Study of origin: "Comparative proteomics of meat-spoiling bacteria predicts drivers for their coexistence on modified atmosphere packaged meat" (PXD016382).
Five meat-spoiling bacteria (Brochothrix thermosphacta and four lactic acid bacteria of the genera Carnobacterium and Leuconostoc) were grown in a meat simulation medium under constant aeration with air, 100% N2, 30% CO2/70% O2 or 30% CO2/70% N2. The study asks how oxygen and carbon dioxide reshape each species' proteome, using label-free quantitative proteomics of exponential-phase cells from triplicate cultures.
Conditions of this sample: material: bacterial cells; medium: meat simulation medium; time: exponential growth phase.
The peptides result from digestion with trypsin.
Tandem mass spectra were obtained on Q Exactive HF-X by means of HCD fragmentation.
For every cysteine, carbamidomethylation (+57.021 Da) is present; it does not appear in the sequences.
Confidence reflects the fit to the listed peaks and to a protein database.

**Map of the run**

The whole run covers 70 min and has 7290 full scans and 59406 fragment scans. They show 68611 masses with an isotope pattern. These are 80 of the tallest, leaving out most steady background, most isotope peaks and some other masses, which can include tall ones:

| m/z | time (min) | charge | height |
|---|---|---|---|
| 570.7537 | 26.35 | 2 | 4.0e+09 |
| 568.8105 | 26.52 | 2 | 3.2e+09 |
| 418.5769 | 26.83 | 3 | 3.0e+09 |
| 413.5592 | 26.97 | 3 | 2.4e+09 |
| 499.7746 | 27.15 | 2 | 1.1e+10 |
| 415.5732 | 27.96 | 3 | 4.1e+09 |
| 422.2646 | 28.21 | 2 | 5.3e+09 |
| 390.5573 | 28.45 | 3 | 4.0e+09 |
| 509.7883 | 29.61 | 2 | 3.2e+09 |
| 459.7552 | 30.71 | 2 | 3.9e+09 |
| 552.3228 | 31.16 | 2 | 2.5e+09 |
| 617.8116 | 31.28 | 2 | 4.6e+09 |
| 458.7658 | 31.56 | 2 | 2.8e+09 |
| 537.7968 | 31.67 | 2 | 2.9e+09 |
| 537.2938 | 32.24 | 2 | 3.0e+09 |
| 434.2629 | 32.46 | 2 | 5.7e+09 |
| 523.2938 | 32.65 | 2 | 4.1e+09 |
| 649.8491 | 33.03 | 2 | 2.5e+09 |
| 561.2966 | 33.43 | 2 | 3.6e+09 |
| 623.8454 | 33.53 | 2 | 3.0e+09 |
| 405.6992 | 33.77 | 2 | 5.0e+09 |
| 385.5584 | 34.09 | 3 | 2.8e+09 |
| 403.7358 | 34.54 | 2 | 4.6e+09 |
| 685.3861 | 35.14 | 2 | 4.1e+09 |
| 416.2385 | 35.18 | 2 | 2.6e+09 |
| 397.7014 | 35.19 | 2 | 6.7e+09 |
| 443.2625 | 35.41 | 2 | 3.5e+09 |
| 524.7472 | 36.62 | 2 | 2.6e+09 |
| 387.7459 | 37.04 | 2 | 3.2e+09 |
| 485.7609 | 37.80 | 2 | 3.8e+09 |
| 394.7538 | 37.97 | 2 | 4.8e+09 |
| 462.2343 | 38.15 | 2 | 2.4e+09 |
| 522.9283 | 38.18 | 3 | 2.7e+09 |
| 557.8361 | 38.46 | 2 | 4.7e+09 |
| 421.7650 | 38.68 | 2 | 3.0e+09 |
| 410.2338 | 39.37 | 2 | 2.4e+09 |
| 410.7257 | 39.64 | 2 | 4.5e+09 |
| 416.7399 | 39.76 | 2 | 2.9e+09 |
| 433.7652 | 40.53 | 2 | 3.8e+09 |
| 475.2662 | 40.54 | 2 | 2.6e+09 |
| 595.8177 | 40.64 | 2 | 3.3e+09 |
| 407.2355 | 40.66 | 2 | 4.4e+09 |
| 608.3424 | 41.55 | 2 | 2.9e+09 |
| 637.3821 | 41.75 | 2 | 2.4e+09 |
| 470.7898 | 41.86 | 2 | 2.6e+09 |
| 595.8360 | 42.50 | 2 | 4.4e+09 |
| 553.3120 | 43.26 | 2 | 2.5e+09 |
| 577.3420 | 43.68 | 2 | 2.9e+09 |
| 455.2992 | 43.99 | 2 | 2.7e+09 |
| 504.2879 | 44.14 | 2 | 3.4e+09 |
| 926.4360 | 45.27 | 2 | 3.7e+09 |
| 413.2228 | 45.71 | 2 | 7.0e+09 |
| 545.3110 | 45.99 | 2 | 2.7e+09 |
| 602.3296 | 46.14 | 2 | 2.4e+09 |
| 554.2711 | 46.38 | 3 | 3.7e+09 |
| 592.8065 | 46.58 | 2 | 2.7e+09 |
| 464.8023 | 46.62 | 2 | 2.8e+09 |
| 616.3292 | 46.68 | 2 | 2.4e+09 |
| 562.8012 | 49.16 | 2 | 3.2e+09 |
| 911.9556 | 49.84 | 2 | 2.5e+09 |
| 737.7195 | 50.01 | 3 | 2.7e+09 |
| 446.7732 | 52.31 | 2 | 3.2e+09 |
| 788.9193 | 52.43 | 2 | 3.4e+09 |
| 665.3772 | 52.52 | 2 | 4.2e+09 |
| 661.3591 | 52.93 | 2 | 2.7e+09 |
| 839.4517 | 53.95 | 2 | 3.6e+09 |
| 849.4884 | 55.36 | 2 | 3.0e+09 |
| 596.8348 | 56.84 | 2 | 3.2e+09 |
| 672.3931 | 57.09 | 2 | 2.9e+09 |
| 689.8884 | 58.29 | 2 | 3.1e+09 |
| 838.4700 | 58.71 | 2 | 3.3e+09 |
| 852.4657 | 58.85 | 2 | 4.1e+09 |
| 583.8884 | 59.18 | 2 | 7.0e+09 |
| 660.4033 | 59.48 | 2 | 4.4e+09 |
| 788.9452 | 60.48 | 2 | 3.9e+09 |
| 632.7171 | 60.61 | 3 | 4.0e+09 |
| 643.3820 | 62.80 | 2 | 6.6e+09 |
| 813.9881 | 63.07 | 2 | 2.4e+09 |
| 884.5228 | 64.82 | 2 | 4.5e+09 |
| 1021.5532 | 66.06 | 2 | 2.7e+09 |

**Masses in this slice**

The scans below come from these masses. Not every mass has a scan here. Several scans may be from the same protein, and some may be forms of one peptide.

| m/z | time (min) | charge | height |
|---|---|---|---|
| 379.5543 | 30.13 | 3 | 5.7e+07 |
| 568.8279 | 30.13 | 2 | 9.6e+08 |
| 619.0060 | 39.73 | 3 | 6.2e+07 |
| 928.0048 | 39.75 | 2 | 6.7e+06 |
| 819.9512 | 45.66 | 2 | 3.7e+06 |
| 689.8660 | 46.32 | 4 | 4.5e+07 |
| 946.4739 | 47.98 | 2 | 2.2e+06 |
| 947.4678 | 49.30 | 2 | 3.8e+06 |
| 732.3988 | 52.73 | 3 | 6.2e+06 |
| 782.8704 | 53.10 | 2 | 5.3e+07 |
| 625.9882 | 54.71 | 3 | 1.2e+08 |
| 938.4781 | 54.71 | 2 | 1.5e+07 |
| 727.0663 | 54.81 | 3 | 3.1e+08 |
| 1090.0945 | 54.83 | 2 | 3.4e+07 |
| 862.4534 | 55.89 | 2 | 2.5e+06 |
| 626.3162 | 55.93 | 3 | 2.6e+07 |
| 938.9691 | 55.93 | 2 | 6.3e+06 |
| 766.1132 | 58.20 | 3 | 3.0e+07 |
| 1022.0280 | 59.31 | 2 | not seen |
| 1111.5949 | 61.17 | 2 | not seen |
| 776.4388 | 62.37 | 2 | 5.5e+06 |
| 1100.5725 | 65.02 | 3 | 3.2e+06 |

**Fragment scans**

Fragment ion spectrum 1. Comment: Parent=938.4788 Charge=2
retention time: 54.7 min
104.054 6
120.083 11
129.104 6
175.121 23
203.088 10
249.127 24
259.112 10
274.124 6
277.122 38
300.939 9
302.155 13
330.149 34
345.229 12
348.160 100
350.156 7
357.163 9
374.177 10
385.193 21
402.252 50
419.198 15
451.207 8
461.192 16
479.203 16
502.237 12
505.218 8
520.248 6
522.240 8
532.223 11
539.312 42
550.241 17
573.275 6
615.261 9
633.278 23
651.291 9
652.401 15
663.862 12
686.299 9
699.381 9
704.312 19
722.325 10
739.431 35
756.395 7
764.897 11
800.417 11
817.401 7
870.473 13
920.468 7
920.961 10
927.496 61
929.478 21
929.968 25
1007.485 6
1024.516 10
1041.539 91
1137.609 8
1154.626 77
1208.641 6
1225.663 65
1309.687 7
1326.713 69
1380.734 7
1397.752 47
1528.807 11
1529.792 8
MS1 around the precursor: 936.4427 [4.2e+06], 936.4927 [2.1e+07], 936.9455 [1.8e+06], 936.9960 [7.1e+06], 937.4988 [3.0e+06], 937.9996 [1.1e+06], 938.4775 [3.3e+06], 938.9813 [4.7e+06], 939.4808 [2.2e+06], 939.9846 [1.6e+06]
Call: EFAMATALNGMSLHGGLR
Chance of being right: 99%
Source protein: Transketolase (tkt, A0A1D2K664)
Fragment assignments: immonium M (104.054), immonium F (120.083), y_1 (175.121), int. AM (203.088), a_2 (249.127), b_2-H2O (259.112), int. AMA (274.124), b_2 (277.122), b_3-H2O (330.149), y_3 (345.229), b_3 (348.160), int. FAM (350.156), y_4 (402.252), a_4 (451.207), b_4-H2O (461.192), b_4 (479.203), y_5 (539.312), b_5 (550.241), b_6-H2O (633.278), b_6 (651.291), y_6 (652.401), y_13²⁺ (663.862), y_14²⁺ (699.381), b_7-H2O (704.312), b_7 (722.325), y_7 (739.431), y_15²⁺ (764.897), y_16²⁺ (800.417), b_8-H2O (817.401), y_8 (870.473), y_9 (927.496), prec-H2O²⁺ (929.478), prec-NH3²⁺ (929.968), y_10-NH3 (1024.516), y_10 (1041.539), y_11-NH3 (1137.609), y_11 (1154.626), y_12-NH3 (1208.641), y_12 (1225.663), y_13-NH3 (1309.687), y_13 (1326.713), y_14-NH3 (1380.734), y_14 (1397.752)

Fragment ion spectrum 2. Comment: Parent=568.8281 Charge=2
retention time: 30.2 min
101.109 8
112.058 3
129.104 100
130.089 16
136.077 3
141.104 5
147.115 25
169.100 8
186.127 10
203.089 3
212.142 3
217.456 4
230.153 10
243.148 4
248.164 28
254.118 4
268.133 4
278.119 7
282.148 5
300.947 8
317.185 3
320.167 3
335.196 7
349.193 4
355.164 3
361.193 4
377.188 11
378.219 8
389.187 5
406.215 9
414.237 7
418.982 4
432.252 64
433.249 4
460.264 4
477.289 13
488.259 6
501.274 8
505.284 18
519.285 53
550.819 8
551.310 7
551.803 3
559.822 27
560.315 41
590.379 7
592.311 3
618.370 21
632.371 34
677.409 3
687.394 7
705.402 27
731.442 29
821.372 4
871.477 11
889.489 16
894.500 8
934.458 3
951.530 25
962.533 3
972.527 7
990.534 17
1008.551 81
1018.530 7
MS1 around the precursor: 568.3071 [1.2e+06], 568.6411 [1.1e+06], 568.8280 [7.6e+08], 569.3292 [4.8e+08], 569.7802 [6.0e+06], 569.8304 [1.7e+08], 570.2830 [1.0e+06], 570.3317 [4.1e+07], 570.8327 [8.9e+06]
Call: KGGYVISPSTK
Chance of being right: 99%
Source protein: Transketolase (tkt, A0A1D2K664)
Fragment assignments: a_1 (101.109), y_1-H2O (129.104), y_1-NH3 (130.089), immonium Y (136.077), y_1 (147.115), b_2-NH3 (169.100), b_2 (186.127), y_2-H2O (230.153), b_3 (243.148), y_2 (248.164), int. GGY (278.119), y_3-H2O (317.185), int. GYV (320.167), y_3 (335.196), int. GGYV (377.188), a_4 (378.219), b_4-NH3 (389.187), b_4 (406.215), y_4-H2O (414.237), y_4 (432.252), int. GYVI (433.249), a_5 (477.289), b_5-NH3 (488.259), y_5-H2O (501.274), b_5 (505.284), y_5 (519.285), prec-H2O²⁺ (559.822), prec-NH3²⁺ (560.315), a_6 (590.379), b_6 (618.370), y_6 (632.371), a_7 (677.409), b_7-H2O (687.394), b_7 (705.402), y_7 (731.442), b_9-H2O (871.477), b_9 (889.489), y_8 (894.500), y_9 (951.530), b_10-H2O (972.527), b_10 (990.534), y_10 (1008.551)

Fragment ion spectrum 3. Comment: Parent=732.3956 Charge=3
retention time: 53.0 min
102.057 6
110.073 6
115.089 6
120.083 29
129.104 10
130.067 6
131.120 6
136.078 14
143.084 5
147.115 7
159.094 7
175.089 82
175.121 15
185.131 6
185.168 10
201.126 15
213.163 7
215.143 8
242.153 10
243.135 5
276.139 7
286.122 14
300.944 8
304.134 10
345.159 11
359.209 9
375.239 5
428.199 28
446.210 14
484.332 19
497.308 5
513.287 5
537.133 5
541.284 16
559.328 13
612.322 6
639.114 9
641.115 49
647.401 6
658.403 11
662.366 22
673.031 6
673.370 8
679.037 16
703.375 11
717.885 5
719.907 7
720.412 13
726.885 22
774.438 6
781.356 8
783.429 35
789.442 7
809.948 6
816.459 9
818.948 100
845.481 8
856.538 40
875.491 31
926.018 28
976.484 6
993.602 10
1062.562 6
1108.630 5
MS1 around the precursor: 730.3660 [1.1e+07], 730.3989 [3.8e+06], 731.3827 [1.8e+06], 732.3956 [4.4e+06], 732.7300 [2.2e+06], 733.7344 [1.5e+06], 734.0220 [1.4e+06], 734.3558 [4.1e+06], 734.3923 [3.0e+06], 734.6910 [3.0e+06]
Call: AAW[Oxidation]TIALESQDHPTALVLSR
Chance of being right: 90%
Source protein: Transketolase (tkt, A0A1D2K664)
Fragment assignments: immonium E (102.057), immonium H (110.073), a_2 (115.089), b_2 (143.084), immonium W (159.094), y_1 (175.121), int. IA (185.131), int. LV-CO (185.168), int. LS (201.126), int. LV (213.163), int. TI (215.143), int. LE (243.135), int. W[Oxidation]T-CO (276.139), int. W[Oxidation]T-H2O (286.122), int. W[Oxidation]T (304.134), b_3 (345.159), y_3 (375.239), b_4-H2O (428.199), b_4 (446.210), y_9²⁺ (497.308), b_5-H2O (541.284), b_6-H2O (612.322), y_12²⁺ (662.366), y_13-H2O²⁺ (717.885), y_13²⁺ (726.885), y_14²⁺ (783.429), y_15-H2O²⁺ (809.948), y_15²⁺ (818.948), y_8 (856.538), y_16²⁺ (875.491), y_17²⁺ (926.018), y_9 (993.602), y_19²⁺ (1062.562), y_10 (1108.630)

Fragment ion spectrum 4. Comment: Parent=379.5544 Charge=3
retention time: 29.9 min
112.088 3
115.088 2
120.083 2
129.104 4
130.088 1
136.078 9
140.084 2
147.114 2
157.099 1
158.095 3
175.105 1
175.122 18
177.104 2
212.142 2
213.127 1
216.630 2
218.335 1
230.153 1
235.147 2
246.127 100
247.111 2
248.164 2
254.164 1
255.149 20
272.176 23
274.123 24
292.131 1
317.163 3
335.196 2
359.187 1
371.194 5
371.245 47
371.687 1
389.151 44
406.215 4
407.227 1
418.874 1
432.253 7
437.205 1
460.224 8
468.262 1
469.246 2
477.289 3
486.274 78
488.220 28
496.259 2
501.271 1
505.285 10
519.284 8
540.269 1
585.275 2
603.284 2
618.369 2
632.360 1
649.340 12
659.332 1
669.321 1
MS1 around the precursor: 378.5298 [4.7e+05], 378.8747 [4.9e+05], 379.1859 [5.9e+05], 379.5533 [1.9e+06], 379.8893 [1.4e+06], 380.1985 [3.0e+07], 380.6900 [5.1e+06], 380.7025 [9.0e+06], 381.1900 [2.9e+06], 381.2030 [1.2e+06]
The same neutral mass as scan 2, in a different charge state and at about the same time. Shared peaks include scan 2's b_4, b_5, b_6, y_1, y_2, y_3, y_4 and y_5.
Call: KGGYVISPSTK
Chance of being right: 90%
Source protein: Transketolase (tkt, A0A1D2K664)
Fragment assignments: y_1-H2O (129.104), y_1-NH3 (130.088), immonium Y (136.078), y_1 (147.114), y_4²⁺ (216.630), y_2-H2O (230.153), y_2 (248.164), y_3 (335.196), b_4 (406.215), y_4 (432.253), a_5 (477.289), y_10-NH3²⁺ (496.259), y_5-H2O (501.271), b_5 (505.285), y_5 (519.284), b_6 (618.369)

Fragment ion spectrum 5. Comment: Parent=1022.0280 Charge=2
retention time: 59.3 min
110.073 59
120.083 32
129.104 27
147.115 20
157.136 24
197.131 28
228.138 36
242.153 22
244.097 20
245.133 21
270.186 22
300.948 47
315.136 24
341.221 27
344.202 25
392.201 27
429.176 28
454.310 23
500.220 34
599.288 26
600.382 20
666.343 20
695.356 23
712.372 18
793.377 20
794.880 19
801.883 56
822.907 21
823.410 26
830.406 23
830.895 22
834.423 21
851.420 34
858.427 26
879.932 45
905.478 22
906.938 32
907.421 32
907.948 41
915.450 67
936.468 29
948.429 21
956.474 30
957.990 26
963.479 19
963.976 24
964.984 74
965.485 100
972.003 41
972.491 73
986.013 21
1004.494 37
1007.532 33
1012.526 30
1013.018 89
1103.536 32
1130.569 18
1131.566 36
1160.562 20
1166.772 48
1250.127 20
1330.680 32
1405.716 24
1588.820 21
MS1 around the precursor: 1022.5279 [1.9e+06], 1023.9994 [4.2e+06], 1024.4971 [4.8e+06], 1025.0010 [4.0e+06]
Call: VPFFFGGSADLAGSNNTTIK
Chance of being right: 90%
Source protein: Transketolase (tkt, A0A1D2K664)
Fragment assignments: immonium F (120.083), y_1-H2O (129.104), y_1 (147.115), b_2 (197.131), int. LAG (242.153), b_3 (344.202), int. PFF (392.201), y_14-NH3²⁺ (666.343), b_6 (695.356), y_9 (905.478), y_18-NH3²⁺ (915.450), y_19-H2O²⁺ (963.479), y_19-NH3²⁺ (963.976), y_19²⁺ (972.491), prec-H2O²⁺ (1013.018), y_14-H2O (1330.680), y_15 (1405.716)

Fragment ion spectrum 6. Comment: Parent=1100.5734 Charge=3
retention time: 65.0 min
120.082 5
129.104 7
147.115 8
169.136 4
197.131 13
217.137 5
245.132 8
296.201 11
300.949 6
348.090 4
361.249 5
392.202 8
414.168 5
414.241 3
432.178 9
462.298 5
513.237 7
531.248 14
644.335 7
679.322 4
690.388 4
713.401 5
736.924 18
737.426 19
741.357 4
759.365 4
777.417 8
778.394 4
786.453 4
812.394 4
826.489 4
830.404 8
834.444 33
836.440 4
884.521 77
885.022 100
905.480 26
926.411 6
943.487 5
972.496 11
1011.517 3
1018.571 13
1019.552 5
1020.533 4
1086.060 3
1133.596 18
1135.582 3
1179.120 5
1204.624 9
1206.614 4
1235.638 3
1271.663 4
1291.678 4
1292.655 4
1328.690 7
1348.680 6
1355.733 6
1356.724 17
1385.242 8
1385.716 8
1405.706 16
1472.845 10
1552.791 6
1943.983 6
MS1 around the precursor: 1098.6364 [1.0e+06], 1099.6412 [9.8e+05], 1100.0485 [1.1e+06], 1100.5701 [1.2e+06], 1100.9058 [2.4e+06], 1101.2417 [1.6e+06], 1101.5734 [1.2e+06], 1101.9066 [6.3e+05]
Against scan 5, the neutral mass is about 1256.66 Da heavier. Shared peaks include that scan's y_1, y_9, y_15 and y_19²⁺.
Call: ASSGEVIN[Deamidated]AIADKVPFFFGGSADLAGSNNTTIK
Chance of being right: 98%
Source protein: Transketolase (tkt, A0A1D2K664)
Fragment assignments: immonium F (120.082), y_1-H2O (129.104), y_1 (147.115), int. VP-CO (169.136), int. VP (197.131), int. PF-CO (217.137), int. PF (245.132), y_3 (361.249), int. PFF (392.202), b_5-H2O (414.168), int. ADKV (414.241), b_5 (432.178), y_4 (462.298), b_6-H2O (513.237), b_6 (531.248), b_7 (644.335), y_6 (690.388), b_8-H2O (741.357), b_8 (759.365), y_7 (777.417), b_9-H2O (812.394), b_9 (830.404), y_8 (834.444), y_9 (905.480), b_10 (943.487), y_19²⁺ (972.496), y_10 (1018.571), y_21²⁺ (1086.060), y_11 (1133.596), y_23²⁺ (1179.120), y_12 (1204.624), y_24²⁺ (1235.638), y_13 (1291.678), y_26²⁺ (1328.690), y_14 (1348.680), b_14 (1356.724), y_27²⁺ (1385.242), y_15 (1405.706), y_16 (1552.791), y_19 (1943.983)

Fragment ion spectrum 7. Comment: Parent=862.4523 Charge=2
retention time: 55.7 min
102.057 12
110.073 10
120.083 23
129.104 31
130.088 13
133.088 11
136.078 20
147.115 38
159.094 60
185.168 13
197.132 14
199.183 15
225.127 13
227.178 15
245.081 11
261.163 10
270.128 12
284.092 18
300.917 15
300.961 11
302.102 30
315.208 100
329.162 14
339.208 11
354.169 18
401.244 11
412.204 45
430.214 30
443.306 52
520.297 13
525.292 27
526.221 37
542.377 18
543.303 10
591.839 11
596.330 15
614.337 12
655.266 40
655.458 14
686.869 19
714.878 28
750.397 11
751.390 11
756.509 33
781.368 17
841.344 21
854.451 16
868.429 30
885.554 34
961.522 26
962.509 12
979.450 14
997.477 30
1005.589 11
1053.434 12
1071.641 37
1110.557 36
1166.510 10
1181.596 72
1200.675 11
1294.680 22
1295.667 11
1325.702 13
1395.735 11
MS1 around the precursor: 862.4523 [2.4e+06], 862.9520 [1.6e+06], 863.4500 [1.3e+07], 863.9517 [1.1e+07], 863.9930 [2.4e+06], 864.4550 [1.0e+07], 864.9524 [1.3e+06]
Call: AAWTIALESQDHPTAL
Chance of being right: 90%
Source protein: Transketolase (tkt, A0A1D2K664)
Fragment assignments: immonium E (102.057), immonium H (110.073), immonium W (159.094), b_3 (329.162), y_4 (401.244), b_4-H2O (412.204), b_4 (430.214), y_5-H2O (520.297), b_5-H2O (525.292), b_5 (543.303), b_6-H2O (596.330), b_6 (614.337), y_8 (868.429), y_9-H2O (979.450), y_9 (997.477), y_10 (1110.557), y_11 (1181.596), y_12 (1294.680), y_13 (1395.735)

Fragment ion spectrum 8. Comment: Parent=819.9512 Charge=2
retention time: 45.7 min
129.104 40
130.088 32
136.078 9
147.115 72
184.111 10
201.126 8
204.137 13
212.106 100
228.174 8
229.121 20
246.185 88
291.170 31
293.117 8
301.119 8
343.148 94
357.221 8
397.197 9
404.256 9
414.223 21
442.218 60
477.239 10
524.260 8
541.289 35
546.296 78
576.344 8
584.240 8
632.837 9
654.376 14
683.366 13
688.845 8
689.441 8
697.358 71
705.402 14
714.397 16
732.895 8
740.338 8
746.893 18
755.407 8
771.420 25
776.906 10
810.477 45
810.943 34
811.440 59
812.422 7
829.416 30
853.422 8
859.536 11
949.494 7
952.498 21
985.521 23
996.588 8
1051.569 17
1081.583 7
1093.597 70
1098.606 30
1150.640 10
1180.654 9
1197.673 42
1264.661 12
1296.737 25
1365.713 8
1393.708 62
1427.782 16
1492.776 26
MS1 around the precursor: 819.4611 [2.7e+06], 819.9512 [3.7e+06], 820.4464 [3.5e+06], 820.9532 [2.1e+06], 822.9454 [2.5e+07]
Call: PNMVVIRPADGNEVK
Chance of being right: 99%
Source protein: Transketolase (tkt, A0A1D2K664)
Fragment assignments: y_1-H2O (129.104), y_1-NH3 (130.088), y_1 (147.115), a_2 (184.111), int. EV-CO (201.126), b_2 (212.106), y_2-H2O (228.174), int. EV (229.121), y_2 (246.185), int. GNE (301.119), b_3 (343.148), y_3-H2O (357.221), a_4 (414.223), b_4 (442.218), b_5-NH3 (524.260), b_5 (541.289), y_5 (546.296), int. PADGNE (584.240), b_12²⁺ (632.837), b_6 (654.376), b_13-NH3²⁺ (688.845), b_13²⁺ (697.358), y_13²⁺ (714.397), b_14²⁺ (746.893), y_14²⁺ (771.420), b_7 (810.477), prec-H2O²⁺ (810.943), prec-NH3²⁺ (811.440), y_8 (829.416), y_9 (985.521), y_10-NH3 (1081.583), b_10 (1093.597), y_10 (1098.606), y_11-NH3 (1180.654), y_11 (1197.673), b_12 (1264.661), y_12 (1296.737), a_13 (1365.713), b_13 (1393.708), y_13 (1427.782), b_14 (1492.776)

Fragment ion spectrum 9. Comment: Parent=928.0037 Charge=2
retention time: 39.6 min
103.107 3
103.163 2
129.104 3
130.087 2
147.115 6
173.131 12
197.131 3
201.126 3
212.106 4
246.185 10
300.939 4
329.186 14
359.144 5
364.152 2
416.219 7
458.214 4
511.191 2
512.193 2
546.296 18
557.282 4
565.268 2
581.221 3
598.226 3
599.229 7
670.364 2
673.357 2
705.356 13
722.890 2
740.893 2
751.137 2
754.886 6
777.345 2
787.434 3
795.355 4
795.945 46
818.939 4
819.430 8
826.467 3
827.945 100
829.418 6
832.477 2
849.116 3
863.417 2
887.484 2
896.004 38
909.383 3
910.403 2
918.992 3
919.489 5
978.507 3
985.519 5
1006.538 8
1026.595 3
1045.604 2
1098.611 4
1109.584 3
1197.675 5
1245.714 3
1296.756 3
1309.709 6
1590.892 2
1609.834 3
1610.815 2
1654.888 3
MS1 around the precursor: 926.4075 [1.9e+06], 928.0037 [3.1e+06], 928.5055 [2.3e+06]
Relative to scan 8, this peptide measures about 216.11 Da heavier. Shared peaks include that scan's y_1, y_2, y_5, y_8, y_9, y_10, y_11 and y_12. Moved by the same mass, divided by the ion's charge: that scan's b_7 to 1026.595 (b_9 here), b_10 to 1309.709 (b_12 here), b_12²⁺ to 740.893 (b_14²⁺ here), b_13 to 1609.834 (b_15 here).
Call: SIPNM[Oxidation]VVIRPADGNEVK
Chance of being right: 99%
Source protein: Transketolase (tkt, A0A1D2K664)
Fragment assignments: y_1-H2O (129.104), y_1-NH3 (130.087), y_1 (147.115), a_2 (173.131), b_2 (201.126), int. PN (212.106), y_2 (246.185), int. PNM[Oxidation] (359.144), int. PNM[Oxidation]V (458.214), y_5 (546.296), int. PNM[Oxidation]VV (557.282), b_14²⁺ (740.893), y_15-CH4SO²⁺ (795.945), y_15-H2O²⁺ (818.939), y_15-NH3²⁺ (819.430), y_15²⁺ (827.945), y_8 (829.418), prec-CH4SO²⁺ (896.004), prec-H2O²⁺ (918.992), prec-NH3²⁺ (919.489), y_9 (985.519), b_9 (1026.595), y_10 (1098.611), y_11 (1197.675), b_12-CH4SO (1245.714), y_12 (1296.756), b_12 (1309.709), y_15-CH4SO (1590.892), b_15 (1609.834), y_15 (1654.888)

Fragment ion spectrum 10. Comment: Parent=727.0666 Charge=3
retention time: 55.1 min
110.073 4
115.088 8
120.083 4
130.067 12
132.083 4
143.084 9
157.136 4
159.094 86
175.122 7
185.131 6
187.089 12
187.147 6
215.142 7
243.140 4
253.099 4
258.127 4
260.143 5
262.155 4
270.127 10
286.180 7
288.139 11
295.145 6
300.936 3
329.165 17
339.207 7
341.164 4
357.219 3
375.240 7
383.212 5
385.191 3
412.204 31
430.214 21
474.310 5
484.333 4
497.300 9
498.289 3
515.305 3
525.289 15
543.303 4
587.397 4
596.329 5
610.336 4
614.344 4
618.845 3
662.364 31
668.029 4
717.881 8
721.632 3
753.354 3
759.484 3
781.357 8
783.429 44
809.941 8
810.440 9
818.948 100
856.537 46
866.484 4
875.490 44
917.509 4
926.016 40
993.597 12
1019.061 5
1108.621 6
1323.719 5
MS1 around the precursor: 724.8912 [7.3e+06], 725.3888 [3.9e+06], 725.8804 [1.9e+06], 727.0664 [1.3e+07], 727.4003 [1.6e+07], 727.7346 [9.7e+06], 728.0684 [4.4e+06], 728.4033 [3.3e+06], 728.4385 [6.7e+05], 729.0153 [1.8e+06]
Relative to scan 3, this peptide measures about 15.99 Da lighter. The peaks in common include that scan's y_9, y_9²⁺, y_10, y_12²⁺, y_14²⁺, y_15²⁺, y_16²⁺ and y_17²⁺. Moved by the same mass: scan 3's b_3 to 329.165, b_4 to 430.214.
Call: AAWTIALESQDHPTALVLSR
Chance of being right: 99%
Source protein: Transketolase (tkt, A0A1D2K664)
Fragment assignments: immonium H (110.073), a_2 (115.088), b_2 (143.084), int. IA-CO (157.136), immonium W (159.094), y_1 (175.122), int. IA (185.131), int. TI-CO (187.147), int. TI (215.142), int. DH (253.099), int. AW (258.127), int. WT-CO (260.143), y_2 (262.155), int. WT-H2O (270.127), int. TIA (286.180), int. WT (288.139), b_3 (329.165), y_3 (375.240), b_4-H2O (412.204), b_4 (430.214), y_4 (474.310), y_9²⁺ (497.300), a_5 (515.305), b_5-H2O (525.289), b_5 (543.303), y_5 (587.397), b_6-H2O (596.329), y_11-NH3²⁺ (610.336), b_6 (614.344), y_11²⁺ (618.845), y_12²⁺ (662.364), y_13-H2O²⁺ (717.881), y_7 (759.484), y_14²⁺ (783.429), y_15-H2O²⁺ (809.941), y_15-NH3²⁺ (810.440), y_15²⁺ (818.948), y_8 (856.537), y_16-H2O²⁺ (866.484), y_16²⁺ (875.490), y_17-NH3²⁺ (917.509), y_17²⁺ (926.016), y_9 (993.597), y_18²⁺ (1019.061), y_10 (1108.621), y_12 (1323.719)

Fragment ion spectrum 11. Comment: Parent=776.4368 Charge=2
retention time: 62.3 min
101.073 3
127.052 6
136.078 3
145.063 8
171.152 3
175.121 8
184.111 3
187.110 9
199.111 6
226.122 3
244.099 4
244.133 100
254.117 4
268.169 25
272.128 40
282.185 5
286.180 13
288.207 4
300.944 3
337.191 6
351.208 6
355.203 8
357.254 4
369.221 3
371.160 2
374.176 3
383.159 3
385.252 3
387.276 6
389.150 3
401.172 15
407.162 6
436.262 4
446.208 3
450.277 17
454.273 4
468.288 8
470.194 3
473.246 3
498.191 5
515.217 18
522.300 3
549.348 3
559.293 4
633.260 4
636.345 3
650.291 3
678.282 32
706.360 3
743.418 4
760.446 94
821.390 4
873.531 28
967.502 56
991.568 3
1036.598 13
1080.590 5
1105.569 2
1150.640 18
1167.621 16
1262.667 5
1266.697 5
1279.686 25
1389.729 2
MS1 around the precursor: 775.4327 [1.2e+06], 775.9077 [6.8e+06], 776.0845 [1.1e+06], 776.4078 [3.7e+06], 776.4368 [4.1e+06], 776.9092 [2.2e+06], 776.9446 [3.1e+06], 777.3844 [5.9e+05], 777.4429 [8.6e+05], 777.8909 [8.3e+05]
Call: VSVVSIPSFNLFDK
Chance of being right: 99%
Source protein: Transketolase (tkt, A0A1D2K664)
Fragment assignments: b_2 (187.110), y_2-H2O (244.133), b_3-H2O (268.169), b_3 (286.180), a_4 (357.254), b_4 (385.252), int. PSFN (446.208), b_5-H2O (454.273), y_4 (522.300), int. PSFNL (559.293), y_5 (636.345), y_8 (967.502), y_9 (1080.590), y_10 (1167.621), y_11 (1266.697)

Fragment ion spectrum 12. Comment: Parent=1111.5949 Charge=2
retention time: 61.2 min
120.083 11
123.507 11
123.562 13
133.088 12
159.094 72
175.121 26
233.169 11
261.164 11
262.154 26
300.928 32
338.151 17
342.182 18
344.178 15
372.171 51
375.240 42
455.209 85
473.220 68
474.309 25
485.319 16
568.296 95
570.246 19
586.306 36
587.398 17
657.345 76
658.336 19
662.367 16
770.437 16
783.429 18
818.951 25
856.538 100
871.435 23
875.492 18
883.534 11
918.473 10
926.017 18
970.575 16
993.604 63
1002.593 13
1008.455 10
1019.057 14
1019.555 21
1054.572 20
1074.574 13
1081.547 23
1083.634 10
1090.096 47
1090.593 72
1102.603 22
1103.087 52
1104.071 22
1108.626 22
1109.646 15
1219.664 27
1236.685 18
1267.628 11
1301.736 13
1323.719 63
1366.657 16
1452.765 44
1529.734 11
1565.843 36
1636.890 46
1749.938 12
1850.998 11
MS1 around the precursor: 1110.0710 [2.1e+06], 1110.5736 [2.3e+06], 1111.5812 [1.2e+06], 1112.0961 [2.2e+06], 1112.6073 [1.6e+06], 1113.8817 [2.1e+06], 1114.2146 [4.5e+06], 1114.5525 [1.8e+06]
Against scan 10, this peptide measures about 43.00 Da heavier. Shared peaks include that scan's y_10, y_12, y_12²⁺, y_14²⁺, y_15²⁺, y_16²⁺, y_17²⁺ and y_18²⁺. Shifted by that mass: scan 10's b_3 to 372.171, b_4 to 473.220, b_5 to 586.306, b_6 to 657.345.
Call: [Carbamyl]-AAWTIALESQDHPTALVLSR
Chance of being right: 90%
Source protein: Transketolase (tkt, A0A1D2K664)
Fragment assignments: immonium W (159.094), y_1 (175.121), y_2 (262.154), a_3 (344.178), b_3 (372.171), y_3 (375.240), b_4-H2O (455.209), b_4 (473.220), y_4 (474.309), b_5-H2O (568.296), b_5 (586.306), y_5 (587.398), b_6 (657.345), y_12²⁺ (662.367), b_7 (770.437), y_14²⁺ (783.429), y_15²⁺ (818.951), y_8 (856.538), y_16²⁺ (875.492), y_17²⁺ (926.017), y_9 (993.604), y_18²⁺ (1019.057), y_18²⁺ isotope (1019.555), y_19²⁺ (1054.572), prec-NH3²⁺ (1103.087), y_10 (1108.626), y_11-NH3 (1219.664), y_11 (1236.685), y_12 (1323.719), b_12 (1366.657), y_13 (1452.765), y_14 (1565.843), y_15 (1636.890)

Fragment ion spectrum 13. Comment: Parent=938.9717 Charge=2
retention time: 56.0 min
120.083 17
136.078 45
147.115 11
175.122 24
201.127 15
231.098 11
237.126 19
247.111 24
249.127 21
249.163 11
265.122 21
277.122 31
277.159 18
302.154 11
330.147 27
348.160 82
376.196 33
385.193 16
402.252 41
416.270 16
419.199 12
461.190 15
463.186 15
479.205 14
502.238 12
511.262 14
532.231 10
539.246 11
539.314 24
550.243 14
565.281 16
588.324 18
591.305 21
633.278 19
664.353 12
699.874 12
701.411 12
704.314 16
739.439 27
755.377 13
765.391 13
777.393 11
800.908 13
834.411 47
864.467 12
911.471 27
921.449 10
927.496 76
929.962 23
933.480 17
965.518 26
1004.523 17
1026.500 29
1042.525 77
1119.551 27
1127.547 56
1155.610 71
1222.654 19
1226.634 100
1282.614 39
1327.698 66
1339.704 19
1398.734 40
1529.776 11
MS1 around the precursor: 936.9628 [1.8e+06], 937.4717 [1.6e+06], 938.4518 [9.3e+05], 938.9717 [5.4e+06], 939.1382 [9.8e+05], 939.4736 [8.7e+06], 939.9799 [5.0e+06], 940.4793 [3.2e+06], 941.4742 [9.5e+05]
Compared with scan 1, the neutral mass is about 0.99 Da heavier. Shared peaks include scan 1's b_3, b_4, b_5, y_1, y_4, y_5, y_7 and y_9. Shifted by that mass, divided by the ion's charge: that scan's y_10 to 1042.525, y_11 to 1155.610, y_13 to 1327.698, y_13²⁺ to 664.353, y_14 to 1398.734.
Call: EFAMATALN[Deamidated]GMSLHGGLR
Chance of being right: 99%
Source protein: Transketolase (tkt, A0A1D2K664)
Fragment assignments: immonium F (120.083), y_1 (175.122), int. SL (201.127), a_2 (249.127), b_2 (277.122), b_3-H2O (330.147), b_3 (348.160), y_4 (402.252), b_4-H2O (461.190), b_4 (479.205), b_5-H2O (532.231), y_5 (539.314), b_5 (550.243), b_6-H2O (633.278), y_13²⁺ (664.353), y_14²⁺ (699.874), b_7-H2O (704.314), y_7 (739.439), y_15²⁺ (765.391), y_16²⁺ (800.908), y_9 (927.496), prec-H2O²⁺ (929.962), y_10 (1042.525), y_11 (1155.610), y_13 (1327.698), y_14 (1398.734), y_15 (1529.776)

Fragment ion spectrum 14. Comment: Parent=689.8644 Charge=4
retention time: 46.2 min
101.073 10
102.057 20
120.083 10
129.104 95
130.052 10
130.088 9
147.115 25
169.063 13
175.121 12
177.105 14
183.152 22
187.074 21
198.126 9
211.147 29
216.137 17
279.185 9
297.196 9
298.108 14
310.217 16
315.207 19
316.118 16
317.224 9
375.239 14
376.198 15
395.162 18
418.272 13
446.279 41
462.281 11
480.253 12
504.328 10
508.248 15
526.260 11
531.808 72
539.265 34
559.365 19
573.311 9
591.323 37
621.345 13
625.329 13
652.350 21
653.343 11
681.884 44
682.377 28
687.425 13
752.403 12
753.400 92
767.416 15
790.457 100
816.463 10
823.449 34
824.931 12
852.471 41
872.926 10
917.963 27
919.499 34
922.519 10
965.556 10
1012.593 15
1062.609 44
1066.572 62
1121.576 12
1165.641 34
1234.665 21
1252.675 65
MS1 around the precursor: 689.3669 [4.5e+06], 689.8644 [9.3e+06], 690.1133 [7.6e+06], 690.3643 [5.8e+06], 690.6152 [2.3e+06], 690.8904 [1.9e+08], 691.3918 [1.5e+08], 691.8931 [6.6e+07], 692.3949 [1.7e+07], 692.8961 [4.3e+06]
Call: VLTHDSVAVGEDGPTHEPVEQLASLR
Chance of being right: 90%
Source protein: Transketolase (tkt, A0A1D2K664)
Fragment assignments: immonium Q (101.073), immonium E (102.057), y_1 (175.121), y_3 (375.239), y_4 (446.279), b_16³⁺ (539.265), y_5 (559.365), y_6 (687.425), b_7 (752.403), y_14²⁺ (767.416), y_7 (816.463), b_8 (823.449), y_15²⁺ (824.931), b_17²⁺ (872.926), y_17²⁺ (917.963), b_9 (922.519), y_9 (1012.593)

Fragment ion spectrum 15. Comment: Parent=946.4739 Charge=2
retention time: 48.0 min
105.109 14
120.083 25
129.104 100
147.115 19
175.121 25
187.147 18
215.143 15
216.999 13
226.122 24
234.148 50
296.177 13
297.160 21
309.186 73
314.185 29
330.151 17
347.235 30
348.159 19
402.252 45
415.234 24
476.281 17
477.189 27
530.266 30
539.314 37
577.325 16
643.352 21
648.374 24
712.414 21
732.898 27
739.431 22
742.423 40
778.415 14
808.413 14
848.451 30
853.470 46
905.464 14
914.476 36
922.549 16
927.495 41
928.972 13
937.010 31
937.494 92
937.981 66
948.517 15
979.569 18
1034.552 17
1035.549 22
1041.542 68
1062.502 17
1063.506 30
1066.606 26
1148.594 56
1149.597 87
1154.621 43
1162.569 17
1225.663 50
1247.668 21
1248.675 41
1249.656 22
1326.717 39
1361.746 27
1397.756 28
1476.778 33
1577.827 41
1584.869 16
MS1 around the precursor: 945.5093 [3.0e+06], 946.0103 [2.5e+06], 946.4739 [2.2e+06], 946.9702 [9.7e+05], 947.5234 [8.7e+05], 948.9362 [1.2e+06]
Compared with scan 1, the neutral mass is about 15.99 Da heavier. Shared peaks include scan 1's y_5, y_7, y_9, y_10, y_11, y_12, y_13 and y_14. Moved by the same mass, divided by the ion's charge: scan 1's y_16²⁺ to 808.413.
Call: EFAM[Oxidation]ATALNGMSLHGGLR
Chance of being right: 99%
Source protein: Transketolase (tkt, A0A1D2K664)
Fragment assignments: immonium F (120.083), y_1 (175.121), b_3-H2O (330.151), b_3 (348.159), y_4 (402.252), b_4-H2O (477.189), y_5 (539.314), y_7 (739.431), y_16²⁺ (808.413), prec-CH4SO²⁺ (914.476), y_9 (927.495), y_10 (1041.542), y_11 (1154.621), y_12 (1225.663), y_13 (1326.717), y_14 (1397.756)
Further peaks fit a co-eluting peptide: ANKTDLVNSVAEATELSK, charge 2, m/z 945.51; its peaks: y_1 (147.115), y_2 (234.148), b_3 (314.185), y_3 (347.235), b_4 (415.234), y_4 (476.281), b_5 (530.266), y_5 (577.325), b_6 (643.352), b_7 (742.423), y_8 (848.451), y_10 (1034.552), y_11 (1148.594), y_12 (1247.668)

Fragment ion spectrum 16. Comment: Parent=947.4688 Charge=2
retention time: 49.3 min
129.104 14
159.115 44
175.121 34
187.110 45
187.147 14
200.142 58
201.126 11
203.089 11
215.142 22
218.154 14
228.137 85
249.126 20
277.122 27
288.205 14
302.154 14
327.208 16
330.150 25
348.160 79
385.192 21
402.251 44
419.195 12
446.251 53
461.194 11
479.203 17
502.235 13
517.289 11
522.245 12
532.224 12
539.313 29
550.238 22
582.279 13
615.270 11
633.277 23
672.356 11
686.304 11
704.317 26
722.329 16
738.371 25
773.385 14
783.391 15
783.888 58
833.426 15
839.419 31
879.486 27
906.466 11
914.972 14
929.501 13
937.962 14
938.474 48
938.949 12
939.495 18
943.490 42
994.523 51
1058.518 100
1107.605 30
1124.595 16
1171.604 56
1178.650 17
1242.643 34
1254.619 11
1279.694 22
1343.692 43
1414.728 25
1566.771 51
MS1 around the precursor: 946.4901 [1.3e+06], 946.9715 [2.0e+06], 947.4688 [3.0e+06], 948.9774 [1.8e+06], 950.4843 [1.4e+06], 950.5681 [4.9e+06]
Call: EFAMATALN[Deamidated]GM[Oxidation]SLHGGLR via the M+1 peak
Chance of being right: 90%
Source protein: Transketolase (tkt, A0A1D2K664)
Fragment assignments: y_1 (175.121), int. SL (201.126), int. AM (203.089), int. GGL (228.137), a_2 (249.126), b_2 (277.122), y_2 (288.205), b_3-H2O (330.150), b_3 (348.160), y_4 (402.251), b_4-H2O (461.194), b_4 (479.203), a_5 (522.245), b_5-H2O (532.224), y_5 (539.313), b_5 (550.238), b_6-H2O (633.277), y_13²⁺ (672.356), b_7-H2O (704.317), b_7 (722.329), y_15²⁺ (773.385), y_9-CH4SO (879.486), prec-CH4SO²⁺ (914.972), prec-H2O²⁺ (937.962), y_9 (943.490), y_10-CH4SO (994.523), y_10 (1058.518), y_11-CH4SO (1107.605), y_11 (1171.604), y_12-CH4SO (1178.650), y_12 (1242.643), y_13-CH4SO (1279.694), y_13 (1343.692), y_14 (1414.728)

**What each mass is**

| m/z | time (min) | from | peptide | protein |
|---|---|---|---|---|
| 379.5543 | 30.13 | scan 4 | KGGYVISPSTK | tkt |
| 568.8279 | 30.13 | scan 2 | KGGYVISPSTK | tkt |
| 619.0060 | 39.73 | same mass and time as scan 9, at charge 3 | SIPNM[Oxidation]VVIRPADGNEVK | tkt |
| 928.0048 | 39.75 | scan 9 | SIPNM[Oxidation]VVIRPADGNEVK | tkt |
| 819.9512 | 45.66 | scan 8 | PNMVVIRPADGNEVK | tkt |
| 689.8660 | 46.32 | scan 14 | VLTHDSVAVGEDGPTHEPVEQLASLR | tkt |
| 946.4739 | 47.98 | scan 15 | EFAM[Oxidation]ATALNGMSLHGGLR | tkt |
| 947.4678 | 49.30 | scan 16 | EFAMATALN[Deamidated]GM[Oxidation]SLHGGLR via the M+1 peak | tkt |
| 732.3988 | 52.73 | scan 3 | AAW[Oxidation]TIALESQDHPTALVLSR | tkt |
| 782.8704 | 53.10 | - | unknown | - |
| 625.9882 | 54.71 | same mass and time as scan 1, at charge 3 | EFAMATALNGMSLHGGLR | tkt |
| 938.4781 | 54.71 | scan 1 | EFAMATALNGMSLHGGLR | tkt |
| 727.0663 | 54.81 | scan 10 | AAWTIALESQDHPTALVLSR | tkt |
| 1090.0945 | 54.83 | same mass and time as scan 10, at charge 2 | AAWTIALESQDHPTALVLSR | tkt |
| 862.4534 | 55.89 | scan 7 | AAWTIALESQDHPTAL | tkt |
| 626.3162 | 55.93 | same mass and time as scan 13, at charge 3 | EFAMATALN[Deamidated]GMSLHGGLR | tkt |
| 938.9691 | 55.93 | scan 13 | EFAMATALN[Deamidated]GMSLHGGLR | tkt |
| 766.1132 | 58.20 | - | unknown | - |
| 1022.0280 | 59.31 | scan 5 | VPFFFGGSADLAGSNNTTIK | tkt |
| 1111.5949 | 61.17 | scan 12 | [Carbamyl]-AAWTIALESQDHPTALVLSR | tkt |
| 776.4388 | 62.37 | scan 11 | VSVVSIPSFNLFDK | tkt |
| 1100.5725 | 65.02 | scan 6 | ASSGEVIN[Deamidated]AIADKVPFFFGGSADLAGSNNTTIK | tkt |

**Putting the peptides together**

- Scans 1, 2, 3, 4, 5, 6, 7, 8, 9, 10, 11, 12, 13, 14, 15 and 16: 10 peptides of Transketolase (tkt, A0A1D2K664). These scans cover residues 357-389, 410-427, 457-519, 538-548 and 579-592 of its 663 residues.